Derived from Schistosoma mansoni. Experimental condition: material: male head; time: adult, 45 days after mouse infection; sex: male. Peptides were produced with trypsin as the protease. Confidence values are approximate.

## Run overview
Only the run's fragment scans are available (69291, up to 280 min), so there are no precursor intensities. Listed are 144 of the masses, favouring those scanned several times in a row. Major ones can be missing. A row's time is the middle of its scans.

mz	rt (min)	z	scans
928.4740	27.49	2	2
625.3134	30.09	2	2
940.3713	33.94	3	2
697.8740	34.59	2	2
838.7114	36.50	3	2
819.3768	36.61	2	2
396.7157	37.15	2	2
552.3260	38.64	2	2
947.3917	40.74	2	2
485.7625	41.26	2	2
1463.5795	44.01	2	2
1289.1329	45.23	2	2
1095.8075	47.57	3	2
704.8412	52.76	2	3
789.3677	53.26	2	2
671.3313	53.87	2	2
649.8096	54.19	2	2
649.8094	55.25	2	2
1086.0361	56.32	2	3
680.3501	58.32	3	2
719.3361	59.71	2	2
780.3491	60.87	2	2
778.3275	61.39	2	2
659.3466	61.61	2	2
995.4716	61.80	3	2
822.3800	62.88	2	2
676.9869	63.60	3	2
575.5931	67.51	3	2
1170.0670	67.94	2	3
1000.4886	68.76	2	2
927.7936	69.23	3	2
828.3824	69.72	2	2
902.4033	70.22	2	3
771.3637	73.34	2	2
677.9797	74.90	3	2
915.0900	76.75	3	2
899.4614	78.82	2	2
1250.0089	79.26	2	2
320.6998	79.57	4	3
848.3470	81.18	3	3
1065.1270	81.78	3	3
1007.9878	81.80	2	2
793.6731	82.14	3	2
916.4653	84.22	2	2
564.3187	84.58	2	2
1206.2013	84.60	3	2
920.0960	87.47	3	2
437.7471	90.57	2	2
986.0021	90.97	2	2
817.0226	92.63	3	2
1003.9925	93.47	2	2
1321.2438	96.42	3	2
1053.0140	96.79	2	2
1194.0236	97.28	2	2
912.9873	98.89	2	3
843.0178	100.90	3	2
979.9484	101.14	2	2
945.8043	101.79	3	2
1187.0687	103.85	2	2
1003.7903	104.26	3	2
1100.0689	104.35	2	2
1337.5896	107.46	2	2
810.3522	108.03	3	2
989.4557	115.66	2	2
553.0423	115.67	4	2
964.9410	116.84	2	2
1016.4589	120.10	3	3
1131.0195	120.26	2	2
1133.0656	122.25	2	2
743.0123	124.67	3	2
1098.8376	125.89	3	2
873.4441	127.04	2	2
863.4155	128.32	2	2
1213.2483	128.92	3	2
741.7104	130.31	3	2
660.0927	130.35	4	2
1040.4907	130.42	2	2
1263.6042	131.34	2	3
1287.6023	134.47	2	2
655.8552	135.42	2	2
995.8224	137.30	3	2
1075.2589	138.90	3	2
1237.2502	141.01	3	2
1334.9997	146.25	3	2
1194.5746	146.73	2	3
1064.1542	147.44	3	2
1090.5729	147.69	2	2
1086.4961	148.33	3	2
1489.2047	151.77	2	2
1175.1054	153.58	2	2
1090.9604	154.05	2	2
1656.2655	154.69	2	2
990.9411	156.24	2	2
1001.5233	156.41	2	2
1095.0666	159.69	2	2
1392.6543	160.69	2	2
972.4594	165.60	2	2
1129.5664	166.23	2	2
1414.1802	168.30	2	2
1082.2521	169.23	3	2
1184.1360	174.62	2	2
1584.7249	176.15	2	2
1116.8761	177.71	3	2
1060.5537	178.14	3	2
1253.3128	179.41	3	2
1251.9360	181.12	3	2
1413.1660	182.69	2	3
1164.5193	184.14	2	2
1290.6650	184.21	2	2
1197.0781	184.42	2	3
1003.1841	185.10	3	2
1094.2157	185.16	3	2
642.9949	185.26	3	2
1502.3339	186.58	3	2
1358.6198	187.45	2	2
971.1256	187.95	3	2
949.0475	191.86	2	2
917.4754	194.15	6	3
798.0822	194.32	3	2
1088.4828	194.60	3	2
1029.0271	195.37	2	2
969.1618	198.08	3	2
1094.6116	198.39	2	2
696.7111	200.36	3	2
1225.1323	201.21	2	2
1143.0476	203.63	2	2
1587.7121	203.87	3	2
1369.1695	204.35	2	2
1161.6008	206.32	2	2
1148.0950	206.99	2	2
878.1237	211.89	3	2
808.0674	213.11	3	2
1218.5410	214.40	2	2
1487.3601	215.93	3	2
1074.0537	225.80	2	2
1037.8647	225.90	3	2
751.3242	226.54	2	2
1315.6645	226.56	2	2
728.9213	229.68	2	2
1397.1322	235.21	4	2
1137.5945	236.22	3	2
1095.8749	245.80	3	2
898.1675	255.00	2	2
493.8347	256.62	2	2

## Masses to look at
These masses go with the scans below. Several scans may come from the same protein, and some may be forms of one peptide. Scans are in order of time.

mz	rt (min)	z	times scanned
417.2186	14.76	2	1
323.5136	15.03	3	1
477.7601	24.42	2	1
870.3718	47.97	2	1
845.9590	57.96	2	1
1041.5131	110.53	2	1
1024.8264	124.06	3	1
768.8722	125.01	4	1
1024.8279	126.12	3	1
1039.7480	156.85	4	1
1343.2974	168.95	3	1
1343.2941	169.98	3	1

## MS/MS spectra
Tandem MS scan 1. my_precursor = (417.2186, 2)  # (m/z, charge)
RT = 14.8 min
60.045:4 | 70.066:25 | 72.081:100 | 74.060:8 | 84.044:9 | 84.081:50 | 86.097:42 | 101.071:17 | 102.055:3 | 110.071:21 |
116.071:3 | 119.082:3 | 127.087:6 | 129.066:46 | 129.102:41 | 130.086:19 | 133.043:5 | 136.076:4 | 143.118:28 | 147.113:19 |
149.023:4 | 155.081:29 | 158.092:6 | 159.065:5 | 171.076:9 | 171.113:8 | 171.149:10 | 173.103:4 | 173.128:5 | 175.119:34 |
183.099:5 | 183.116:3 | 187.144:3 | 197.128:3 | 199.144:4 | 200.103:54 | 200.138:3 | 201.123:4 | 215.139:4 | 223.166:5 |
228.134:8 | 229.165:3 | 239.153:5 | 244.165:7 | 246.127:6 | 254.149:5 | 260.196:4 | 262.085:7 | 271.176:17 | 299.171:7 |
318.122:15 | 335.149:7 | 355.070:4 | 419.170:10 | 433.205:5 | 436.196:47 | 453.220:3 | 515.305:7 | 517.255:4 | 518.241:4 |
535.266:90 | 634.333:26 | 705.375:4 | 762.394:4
Interpreted peaks: V immonium (72.081) | T immonium (74.060) | a2 (101.071) | b2 (129.066) | C(cam) immonium (133.043) | internal-AV-CO (143.118) | y1-NH3 (158.092) | internal-AV (171.113) | internal-VV-CO (171.149) | internal-VT-CO (173.128) | y1 (175.119) | internal-VV (199.144) | b3 (200.103) | internal-VT (201.123) | internal-GAV (228.134) | internal-TC(cam) (262.085) | a4 (271.176) | b4 (299.171) | y2-NH3 (318.122) | y2 (335.149) | y3-NH3 (419.170) | y3 (436.196) | y4-H2O (517.255) | y4-NH3 (518.241) | y4 (535.266) | y5 (634.333) | y6 (705.375) | y7 (762.394)
Peptide call: AGAVVTC(cam)R [99%]
Source protein: Putative hsp40, subfamily A, members 1,2,4 (G4V805)

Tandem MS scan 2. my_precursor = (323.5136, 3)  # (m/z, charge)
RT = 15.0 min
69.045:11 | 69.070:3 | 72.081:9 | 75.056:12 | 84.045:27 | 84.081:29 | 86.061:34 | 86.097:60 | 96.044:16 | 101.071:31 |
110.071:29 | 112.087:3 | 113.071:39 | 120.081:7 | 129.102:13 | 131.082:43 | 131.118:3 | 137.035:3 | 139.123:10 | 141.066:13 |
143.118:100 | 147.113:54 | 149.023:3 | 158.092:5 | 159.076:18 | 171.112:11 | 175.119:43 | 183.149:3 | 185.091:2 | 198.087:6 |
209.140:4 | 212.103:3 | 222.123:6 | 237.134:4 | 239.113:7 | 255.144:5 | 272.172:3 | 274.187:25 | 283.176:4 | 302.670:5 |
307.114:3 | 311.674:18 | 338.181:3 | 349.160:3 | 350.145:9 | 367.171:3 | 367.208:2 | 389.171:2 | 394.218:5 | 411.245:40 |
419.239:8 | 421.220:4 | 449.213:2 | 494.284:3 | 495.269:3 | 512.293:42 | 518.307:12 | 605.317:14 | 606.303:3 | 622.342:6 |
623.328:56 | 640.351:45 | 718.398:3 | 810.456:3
Interpreted peaks: V immonium (72.081) | Q-NH3 immonium (84.045) | L/I immonium (86.097) | Q immonium (101.071) | H immonium (110.071) | R-NH3 immonium (112.087) | a2 (131.082) | b2-H2O (141.066) | internal-GI-CO (143.118) | y1-NH3 (158.092) | b2 (159.076) | internal-GI (171.112) | y1 (175.119) | b3-H2O (198.087) | internal-HV-CO (209.140) | internal-HV (237.134) | internal-TH (239.113) | y2 (274.187) | y5-H2O^2+ (311.674) | internal-THV (338.181) | internal-QTH-H2O (349.160) | internal-QTH (367.171) | y3-NH3 (394.218) | y3 (411.245) | y4-H2O (494.284) | y4-NH3 (495.269) | y4 (512.293) | y5-H2O (622.342) | y5-NH3 (623.328) | y5 (640.351) | y7 (810.456)
Peptide call: GTGIQTHVR [99%]
Source protein: Putative hsp40, subfamily A, members 1,2,4 (G4V805)

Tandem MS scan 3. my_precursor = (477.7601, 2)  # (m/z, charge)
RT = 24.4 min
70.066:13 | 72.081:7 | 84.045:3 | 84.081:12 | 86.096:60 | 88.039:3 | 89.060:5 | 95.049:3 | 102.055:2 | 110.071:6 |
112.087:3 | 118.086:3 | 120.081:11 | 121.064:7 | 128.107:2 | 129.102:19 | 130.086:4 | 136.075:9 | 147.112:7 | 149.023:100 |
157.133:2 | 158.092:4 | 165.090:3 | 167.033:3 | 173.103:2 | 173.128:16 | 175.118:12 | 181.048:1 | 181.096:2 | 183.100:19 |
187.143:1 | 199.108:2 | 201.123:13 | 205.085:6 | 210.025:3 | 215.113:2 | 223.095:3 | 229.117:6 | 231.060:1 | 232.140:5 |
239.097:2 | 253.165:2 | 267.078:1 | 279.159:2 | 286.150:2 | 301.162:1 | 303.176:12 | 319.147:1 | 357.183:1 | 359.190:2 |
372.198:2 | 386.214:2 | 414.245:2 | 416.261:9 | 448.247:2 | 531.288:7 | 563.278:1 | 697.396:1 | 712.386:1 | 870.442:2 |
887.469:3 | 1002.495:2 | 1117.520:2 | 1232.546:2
Interpreted peaks: K-NH3 immonium (84.081) | L/I immonium (86.096) | D immonium (88.039) | H immonium (110.071) | R-NH3 immonium (112.087) | y1-H2O (129.102) | y1-NH3 (130.086) | y1 (147.112) | b3 (301.162) | b4 (372.198)
Peptide call: SRGADAHLK [90%]
Source protein: Kinesin-like protein (G4VD81)

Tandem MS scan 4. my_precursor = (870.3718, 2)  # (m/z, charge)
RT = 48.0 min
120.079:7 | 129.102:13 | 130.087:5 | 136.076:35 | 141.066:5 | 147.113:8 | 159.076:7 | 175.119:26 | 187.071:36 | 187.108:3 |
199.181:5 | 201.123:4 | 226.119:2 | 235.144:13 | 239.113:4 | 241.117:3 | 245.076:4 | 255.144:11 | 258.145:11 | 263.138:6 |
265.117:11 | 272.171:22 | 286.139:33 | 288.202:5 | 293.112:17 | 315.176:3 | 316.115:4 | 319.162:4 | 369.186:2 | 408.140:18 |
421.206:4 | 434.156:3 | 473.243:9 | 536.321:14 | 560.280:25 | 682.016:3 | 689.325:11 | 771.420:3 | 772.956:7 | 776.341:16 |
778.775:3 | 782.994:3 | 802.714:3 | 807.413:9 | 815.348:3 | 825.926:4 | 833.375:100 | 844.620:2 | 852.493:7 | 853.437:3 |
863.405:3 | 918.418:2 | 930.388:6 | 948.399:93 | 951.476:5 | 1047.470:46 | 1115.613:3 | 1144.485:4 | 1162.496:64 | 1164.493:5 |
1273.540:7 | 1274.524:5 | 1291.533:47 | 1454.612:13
Interpreted peaks: Y immonium (136.076) | a2 (159.076) | y1 (175.119) | b2 (187.071) | internal-VY-CO (235.144) | internal-ED (245.076) | y2-NH3 (255.144) | a3 (258.145) | internal-VY (263.138) | internal-YE-CO (265.117) | y2 (272.171) | b3 (286.139) | internal-YE (293.112) | y3-NH3 (369.186) | internal-YED (408.140) | y4 (473.243) | y5 (560.280) | y6 (689.325) | y8 (833.375) | y9-H2O (930.388) | y9 (948.399) | y10 (1047.470) | y11-H2O (1144.485) | y11 (1162.496) | y12-H2O (1273.540) | y12-NH3 (1274.524) | y12 (1291.533) | y13 (1454.612)
Peptide call: GEVYEDVDGSESSNPR [99%]
Source protein: Putative hsp40, subfamily A, members 1,2,4 (G4V805)

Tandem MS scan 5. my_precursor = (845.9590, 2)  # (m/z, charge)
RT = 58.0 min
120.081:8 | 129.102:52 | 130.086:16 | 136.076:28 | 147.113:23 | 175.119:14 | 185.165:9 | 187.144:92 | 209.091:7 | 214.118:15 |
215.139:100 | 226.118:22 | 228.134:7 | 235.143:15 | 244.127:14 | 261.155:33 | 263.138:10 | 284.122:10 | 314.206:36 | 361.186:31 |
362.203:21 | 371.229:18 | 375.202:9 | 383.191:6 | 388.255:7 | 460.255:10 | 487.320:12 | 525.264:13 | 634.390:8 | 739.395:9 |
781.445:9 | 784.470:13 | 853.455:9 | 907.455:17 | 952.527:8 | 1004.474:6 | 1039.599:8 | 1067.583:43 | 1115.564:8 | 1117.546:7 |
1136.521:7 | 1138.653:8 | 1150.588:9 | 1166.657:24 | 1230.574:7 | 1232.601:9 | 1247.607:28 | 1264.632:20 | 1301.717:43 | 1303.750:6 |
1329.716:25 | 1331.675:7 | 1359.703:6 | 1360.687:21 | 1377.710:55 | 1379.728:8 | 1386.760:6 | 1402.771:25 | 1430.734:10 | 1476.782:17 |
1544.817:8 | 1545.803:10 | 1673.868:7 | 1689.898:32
Interpreted peaks: y1-H2O (129.102) | y1-NH3 (130.086) | Y immonium (136.076) | y1 (147.113) | a2 (187.144) | b2 (215.139) | internal-IN (228.134) | internal-VY-CO (235.143) | y2-NH3 (244.127) | y2 (261.155) | internal-VY (263.138) | internal-PGE (284.122) | b3 (314.206) | y3 (362.203) | internal-PGEV (383.191) | y4 (525.264) | b7 (784.470) | y8 (907.455) | b10 (1067.583) | a11 (1138.653) | y10 (1150.588) | b11 (1166.657) | y11-NH3 (1247.607) | y11 (1264.632) | a12 (1301.717) | b12 (1329.716) | y12-H2O (1359.703) | y12-NH3 (1360.687) | y12 (1377.710) | y13 (1476.782) | b14 (1544.817)
Peptide call: TLVINSRPGEVYTNK [99%]
Source protein: Putative hsp40, subfamily A, members 1,2,4 (G4V805)

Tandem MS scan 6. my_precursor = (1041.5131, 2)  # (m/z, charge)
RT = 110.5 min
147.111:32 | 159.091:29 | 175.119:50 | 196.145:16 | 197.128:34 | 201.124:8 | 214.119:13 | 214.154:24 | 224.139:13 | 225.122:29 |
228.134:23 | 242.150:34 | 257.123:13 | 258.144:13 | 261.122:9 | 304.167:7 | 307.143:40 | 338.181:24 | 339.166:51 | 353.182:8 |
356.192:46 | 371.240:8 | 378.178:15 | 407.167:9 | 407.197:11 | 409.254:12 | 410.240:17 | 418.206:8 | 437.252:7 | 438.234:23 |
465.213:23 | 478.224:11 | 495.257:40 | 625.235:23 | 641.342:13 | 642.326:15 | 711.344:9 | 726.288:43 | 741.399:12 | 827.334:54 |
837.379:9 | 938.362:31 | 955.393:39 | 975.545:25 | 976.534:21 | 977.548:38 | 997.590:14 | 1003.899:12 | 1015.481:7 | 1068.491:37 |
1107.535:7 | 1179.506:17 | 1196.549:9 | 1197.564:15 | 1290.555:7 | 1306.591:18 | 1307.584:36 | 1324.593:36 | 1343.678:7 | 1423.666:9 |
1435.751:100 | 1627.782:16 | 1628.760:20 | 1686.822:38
Interpreted peaks: y1 (147.111) | internal-NV (214.119) | a2 (214.154) | b2-H2O (224.139) | b2-NH3 (225.122) | internal-LN (228.134) | b2 (242.150) | internal-QQ (257.123) | internal-VGF (304.167) | y2 (307.143) | b3-H2O (338.181) | b3-NH3 (339.166) | b3 (356.192) | y3 (378.178) | internal-NVGF (418.206) | b4-H2O (437.252) | b4-NH3 (438.234) | y4 (465.213) | b5-NH3 (495.257) | y5 (625.235) | b6-H2O (641.342) | b6-NH3 (642.326) | y6 (726.288) | b7-NH3 (741.399) | y7 (827.334) | y8-NH3 (938.362) | y8 (955.393) | y9 (1068.491) | y10-NH3 (1179.506) | y10 (1196.549) | y11-H2O (1306.591) | y11-NH3 (1307.584) | y11 (1324.593) | y12 (1423.666) | y14 (1627.782) | b15-H2O (1686.822)
Peptide call: QLNVGFVQQIQTTC(cam)SAC(cam)K [99%]
Source protein: Putative hsp40, subfamily A, members 1,2,4 (G4V805)

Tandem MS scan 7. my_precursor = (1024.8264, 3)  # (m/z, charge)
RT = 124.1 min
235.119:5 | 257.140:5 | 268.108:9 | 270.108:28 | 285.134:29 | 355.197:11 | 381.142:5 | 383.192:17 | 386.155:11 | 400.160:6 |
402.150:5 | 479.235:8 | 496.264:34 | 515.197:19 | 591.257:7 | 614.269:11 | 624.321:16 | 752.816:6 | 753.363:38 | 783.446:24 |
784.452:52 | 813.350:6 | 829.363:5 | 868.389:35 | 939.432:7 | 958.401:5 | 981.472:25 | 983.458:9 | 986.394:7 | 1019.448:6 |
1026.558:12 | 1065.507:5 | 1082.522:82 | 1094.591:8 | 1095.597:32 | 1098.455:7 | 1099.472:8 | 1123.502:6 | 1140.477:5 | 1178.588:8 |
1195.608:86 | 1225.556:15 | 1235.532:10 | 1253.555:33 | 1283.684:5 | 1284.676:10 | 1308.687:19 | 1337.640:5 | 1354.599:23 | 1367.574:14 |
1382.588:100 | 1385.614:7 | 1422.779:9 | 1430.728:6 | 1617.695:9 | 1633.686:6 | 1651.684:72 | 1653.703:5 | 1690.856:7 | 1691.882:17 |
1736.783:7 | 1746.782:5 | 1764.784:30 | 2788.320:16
Interpreted peaks: internal-PH (235.119) | a2 (257.140) | internal-PGD (270.108) | b2 (285.134) | internal-PGDL (383.192) | b3 (400.160) | y4-NH3 (479.235) | y4 (496.264) | y5 (624.321) | y6 (753.363) | y7 (868.389) | b17^2+ (939.432) | a8 (958.401) | y8 (981.472) | b8 (986.394) | y9-NH3 (1065.507) | y9 (1082.522) | b10 (1140.477) | y10-NH3 (1178.588) | y10 (1195.608) | a11 (1225.556) | b11-H2O (1235.532) | b11 (1253.555) | y11 (1308.687) | b24^2+ (1337.640) | a12 (1354.599) | b12 (1382.588) | b15-H2O (1633.686) | b15 (1651.684) | y15 (1690.856) | a16 (1736.783) | b16-H2O (1746.782) | b16 (1764.784) | y25 (2788.320)
Peptide call: FHDEGDREPGLEPGDLIITLDEQPHSR [99%]
Source protein: Putative hsp40, subfamily A, members 1,2,4 (G4V805)

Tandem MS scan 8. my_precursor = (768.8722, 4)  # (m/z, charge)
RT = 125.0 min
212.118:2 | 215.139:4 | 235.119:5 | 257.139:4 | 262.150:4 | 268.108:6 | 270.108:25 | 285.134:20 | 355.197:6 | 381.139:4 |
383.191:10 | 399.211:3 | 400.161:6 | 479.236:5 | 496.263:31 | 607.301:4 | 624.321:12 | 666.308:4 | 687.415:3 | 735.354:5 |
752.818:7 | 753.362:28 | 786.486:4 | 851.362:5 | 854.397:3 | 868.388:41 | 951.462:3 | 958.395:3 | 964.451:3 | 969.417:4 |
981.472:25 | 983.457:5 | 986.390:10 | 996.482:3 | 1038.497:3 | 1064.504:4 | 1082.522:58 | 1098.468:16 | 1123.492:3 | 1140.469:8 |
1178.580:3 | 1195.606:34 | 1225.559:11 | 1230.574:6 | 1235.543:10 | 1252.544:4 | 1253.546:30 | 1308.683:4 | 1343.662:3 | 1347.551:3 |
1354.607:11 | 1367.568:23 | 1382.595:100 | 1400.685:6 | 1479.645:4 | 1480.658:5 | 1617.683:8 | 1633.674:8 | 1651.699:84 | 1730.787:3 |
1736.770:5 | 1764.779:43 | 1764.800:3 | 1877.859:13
Same neutral mass as scan 7, in a different charge state. Recurring here: that scan's y4, y5, y6, y7, y8, y9, y10 and y11.
Interpreted peaks: internal-IT (215.139) | internal-PH (235.119) | a2 (257.139) | y2 (262.150) | internal-PGD (270.108) | b2 (285.134) | internal-PGDL (383.191) | y3 (399.211) | b3 (400.161) | y4-NH3 (479.236) | y4 (496.263) | y5 (624.321) | y6-H2O (735.354) | y6 (753.362) | y7-NH3 (851.362) | y7 (868.388) | a8 (958.395) | y8-NH3 (964.451) | y8 (981.472) | b8 (986.390) | y9-H2O (1064.504) | y9 (1082.522) | b10 (1140.469) | y10-NH3 (1178.580) | y10 (1195.606) | a11 (1225.559) | b11-H2O (1235.543) | b11 (1253.546) | y11 (1308.683) | a12 (1354.607) | b12 (1382.595) | b13 (1479.645) | b13 iso1 (1480.658) | b15-H2O (1633.674) | b15 (1651.699) | b16 (1764.779) | b17 (1877.859)
Peptide call: FHDEGDREPGLEPGDLIITLDEQPHSR [99%]
Source protein: Putative hsp40, subfamily A, members 1,2,4 (G4V805)

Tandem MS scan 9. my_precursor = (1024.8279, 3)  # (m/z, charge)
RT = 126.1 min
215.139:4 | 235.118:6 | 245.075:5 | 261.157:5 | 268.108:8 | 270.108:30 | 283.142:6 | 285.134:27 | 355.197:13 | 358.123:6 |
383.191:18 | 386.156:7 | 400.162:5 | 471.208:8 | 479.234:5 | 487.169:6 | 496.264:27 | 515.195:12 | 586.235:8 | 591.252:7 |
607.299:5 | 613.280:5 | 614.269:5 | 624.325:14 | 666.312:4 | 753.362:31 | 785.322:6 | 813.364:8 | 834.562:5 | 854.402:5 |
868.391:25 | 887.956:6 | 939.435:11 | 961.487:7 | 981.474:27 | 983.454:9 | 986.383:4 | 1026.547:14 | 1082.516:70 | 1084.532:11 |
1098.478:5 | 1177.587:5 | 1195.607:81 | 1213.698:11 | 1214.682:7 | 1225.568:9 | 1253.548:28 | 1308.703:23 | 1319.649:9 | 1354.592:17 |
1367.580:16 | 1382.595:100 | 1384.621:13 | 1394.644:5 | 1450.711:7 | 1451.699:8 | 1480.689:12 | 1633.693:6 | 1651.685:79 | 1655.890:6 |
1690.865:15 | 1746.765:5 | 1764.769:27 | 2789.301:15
Same neutral mass as scan 8, in a different charge state. Recurring here: scan 8's y4, y5, y6, y7, y8, y9, y10 and y11.
Interpreted peaks: internal-IT (215.139) | internal-PH (235.118) | internal-DE (245.075) | internal-PGD (270.108) | b2 (285.134) | internal-PGDL (383.191) | b3 (400.162) | y4-NH3 (479.234) | y4 (496.264) | b5 (586.235) | y5-NH3 (607.299) | y5 (624.325) | y6 (753.362) | y7 (868.391) | b17^2+ (939.435) | y8 (981.474) | b8 (986.383) | y9 (1082.516) | y10-H2O (1177.587) | y10 (1195.607) | b11 (1253.548) | y11 (1308.703) | a12 (1354.592) | b12 (1382.595) | b15-H2O (1633.693) | b15 (1651.685) | y15 (1690.865) | b16-H2O (1746.765) | b16 (1764.769)
Peptide call: FHDEGDREPGLEPGDLIITLDEQPHSR [99%]
Source protein: Putative hsp40, subfamily A, members 1,2,4 (G4V805)

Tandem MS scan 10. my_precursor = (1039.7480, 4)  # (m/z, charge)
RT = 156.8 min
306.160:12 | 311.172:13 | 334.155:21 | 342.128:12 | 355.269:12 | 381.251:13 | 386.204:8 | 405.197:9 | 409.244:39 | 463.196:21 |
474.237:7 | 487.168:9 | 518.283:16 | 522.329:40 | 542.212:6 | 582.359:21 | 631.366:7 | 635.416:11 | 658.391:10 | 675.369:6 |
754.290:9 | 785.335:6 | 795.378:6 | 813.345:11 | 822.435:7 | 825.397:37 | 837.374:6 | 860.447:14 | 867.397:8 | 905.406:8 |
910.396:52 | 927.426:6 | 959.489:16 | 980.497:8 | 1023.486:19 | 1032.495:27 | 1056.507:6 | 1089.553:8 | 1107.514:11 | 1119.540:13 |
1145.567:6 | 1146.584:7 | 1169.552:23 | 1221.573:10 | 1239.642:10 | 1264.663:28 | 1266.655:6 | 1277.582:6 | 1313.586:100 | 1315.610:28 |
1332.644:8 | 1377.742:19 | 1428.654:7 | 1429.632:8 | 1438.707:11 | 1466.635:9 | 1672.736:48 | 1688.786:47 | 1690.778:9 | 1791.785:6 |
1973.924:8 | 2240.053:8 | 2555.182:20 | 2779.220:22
Interpreted peaks: internal-PED (342.128) | b3 (355.269) | internal-PEDAE (542.212) | y6 (825.397) | y14^2+ (905.406) | b11 (1264.663) | y10 (1313.586) | b12 (1377.742) | y13 (1672.736) | y14-H2O (1791.785) | y23 (2779.220)
Peptide call: KLLPPPTC(cam)IEDIPEDAESVELHPFDPEFDHQQQER [60%]; alternatively something else [40%]
Source protein: Putative hsp40, subfamily A, members 1,2,4 (G4V805), if the peptide is right
Further peaks fit a co-eluting peptide: FWEVISDEHGIDPTGTYHGDSDLQLER (3+), giving b2 (334.155) | b3 (463.196) | y5 (658.391) | y7 (860.447) | y9 (1032.495) | y10 (1169.552) | y15 (1688.786) | y18 (1973.924)

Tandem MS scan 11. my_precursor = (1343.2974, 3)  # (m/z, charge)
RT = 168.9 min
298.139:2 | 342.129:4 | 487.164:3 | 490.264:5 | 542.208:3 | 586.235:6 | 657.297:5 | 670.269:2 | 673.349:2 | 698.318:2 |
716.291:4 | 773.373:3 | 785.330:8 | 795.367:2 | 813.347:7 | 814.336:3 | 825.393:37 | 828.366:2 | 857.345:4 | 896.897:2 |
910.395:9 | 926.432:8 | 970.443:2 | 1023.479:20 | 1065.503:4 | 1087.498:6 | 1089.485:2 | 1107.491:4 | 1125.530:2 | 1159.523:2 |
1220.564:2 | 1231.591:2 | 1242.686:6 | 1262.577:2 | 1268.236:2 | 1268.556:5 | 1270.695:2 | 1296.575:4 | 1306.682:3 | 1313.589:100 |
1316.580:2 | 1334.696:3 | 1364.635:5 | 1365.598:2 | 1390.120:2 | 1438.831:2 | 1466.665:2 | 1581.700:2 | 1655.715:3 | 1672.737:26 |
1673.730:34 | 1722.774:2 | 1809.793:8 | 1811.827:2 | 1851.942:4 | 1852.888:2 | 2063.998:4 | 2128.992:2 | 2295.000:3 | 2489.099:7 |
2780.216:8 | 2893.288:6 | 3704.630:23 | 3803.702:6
Interpreted peaks: internal-PED (342.129) | internal-PEDAE (542.208) | y10^2+ (657.297) | internal-PPTC(cam)IE (698.318) | internal-PTC(cam)IED (716.291) | y6 (825.393) | y13-NH3^2+ (828.366) | y14-NH3^2+ (896.897) | y8 (1087.498) | y21-NH3^2+ (1268.556) | y10-NH3 (1296.575) | y10 (1313.589) | y23^2+ (1390.120) | y13-NH3 (1655.715) | y13 (1672.737) | y13 iso1 (1673.730) | y14 (1809.793) | y31 (3704.630)
Peptide call: LLPPPTC(cam)IEDIPEDAESVELHPFDPEFDHQQQER [60%]; alternatively something else [40%]
Source protein: Putative hsp40, subfamily A, members 1,2,4 (G4V805), if the peptide is right

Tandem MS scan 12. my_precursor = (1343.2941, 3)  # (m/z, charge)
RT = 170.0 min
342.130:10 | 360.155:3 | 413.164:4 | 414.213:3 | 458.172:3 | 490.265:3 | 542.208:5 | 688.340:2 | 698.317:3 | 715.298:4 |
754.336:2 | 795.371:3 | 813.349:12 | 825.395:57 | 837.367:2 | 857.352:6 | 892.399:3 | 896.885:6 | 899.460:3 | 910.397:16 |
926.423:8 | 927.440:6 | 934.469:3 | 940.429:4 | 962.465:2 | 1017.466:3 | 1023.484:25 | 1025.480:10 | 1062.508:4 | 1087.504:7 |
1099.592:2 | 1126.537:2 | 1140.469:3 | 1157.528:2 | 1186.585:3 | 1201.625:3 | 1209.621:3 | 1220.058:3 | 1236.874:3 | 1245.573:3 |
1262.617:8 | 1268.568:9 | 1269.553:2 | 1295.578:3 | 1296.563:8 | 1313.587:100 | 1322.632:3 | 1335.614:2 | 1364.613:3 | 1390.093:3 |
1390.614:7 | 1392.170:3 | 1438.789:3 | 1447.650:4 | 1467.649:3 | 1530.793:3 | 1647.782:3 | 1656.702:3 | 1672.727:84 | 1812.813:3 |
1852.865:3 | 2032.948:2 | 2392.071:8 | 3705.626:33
Interpreted peaks: internal-PED (342.130) | internal-PFD (360.155) | internal-PEDA (413.164) | y3-H2O (414.213) | internal-PEDAE (542.208) | y5 (688.340) | internal-PPTC(cam)IE (698.317) | y6 (825.395) | y14-NH3^2+ (896.885) | y7 (940.429) | y16-H2O^2+ (1017.466) | y8 (1087.504) | y21-NH3^2+ (1268.568) | y10-H2O (1295.578) | y10-NH3 (1296.563) | y10 (1313.587) | y23^2+ (1390.093) | y13 (1672.727)
Peptide call: LLPPPTC(cam)IEDIPEDAESVELHPFDPEFDHQQQER [60%]; alternatively something else [40%]
Source protein: Putative hsp40, subfamily A, members 1,2,4 (G4V805), if the peptide is right

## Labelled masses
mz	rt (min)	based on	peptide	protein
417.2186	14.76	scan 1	AGAVVTC(cam)R	Putative hsp40, subfamily A, members 1,2,4 (G4V805)
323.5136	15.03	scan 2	GTGIQTHVR	Putative hsp40, subfamily A, members 1,2,4 (G4V805)
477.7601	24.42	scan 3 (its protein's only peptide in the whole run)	SRGADAHLK	Kinesin-like protein (G4VD81) (rests on one peptide)
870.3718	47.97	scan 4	GEVYEDVDGSESSNPR	Putative hsp40, subfamily A, members 1,2,4 (G4V805)
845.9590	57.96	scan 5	TLVINSRPGEVYTNK	Putative hsp40, subfamily A, members 1,2,4 (G4V805)
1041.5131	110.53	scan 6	QLNVGFVQQIQTTC(cam)SAC(cam)K	Putative hsp40, subfamily A, members 1,2,4 (G4V805)
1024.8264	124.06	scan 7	FHDEGDREPGLEPGDLIITLDEQPHSR	Putative hsp40, subfamily A, members 1,2,4 (G4V805)
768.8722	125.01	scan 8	FHDEGDREPGLEPGDLIITLDEQPHSR	Putative hsp40, subfamily A, members 1,2,4 (G4V805)
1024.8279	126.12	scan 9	FHDEGDREPGLEPGDLIITLDEQPHSR	Putative hsp40, subfamily A, members 1,2,4 (G4V805)
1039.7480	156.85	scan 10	KLLPPPTC(cam)IEDIPEDAESVELHPFDPEFDHQQQER (uncertain)	Putative hsp40, subfamily A, members 1,2,4 (G4V805), if the peptide is right
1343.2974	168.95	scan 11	LLPPPTC(cam)IEDIPEDAESVELHPFDPEFDHQQQER (uncertain)	Putative hsp40, subfamily A, members 1,2,4 (G4V805), if the peptide is right
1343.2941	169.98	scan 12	LLPPPTC(cam)IEDIPEDAESVELHPFDPEFDHQQQER (uncertain)	Putative hsp40, subfamily A, members 1,2,4 (G4V805), if the peptide is right

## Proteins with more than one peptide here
- Scans 1, 2, 4, 5, 6, 7, 8 and 9: 6 peptides of Putative hsp40, subfamily A, members 1,2,4 (G4V805). These scans cover residues 144-151, 155-181, 224-250, 284-298 and 380-395 of its 401 residues. Scans 10, 11 and 12 may belong here too.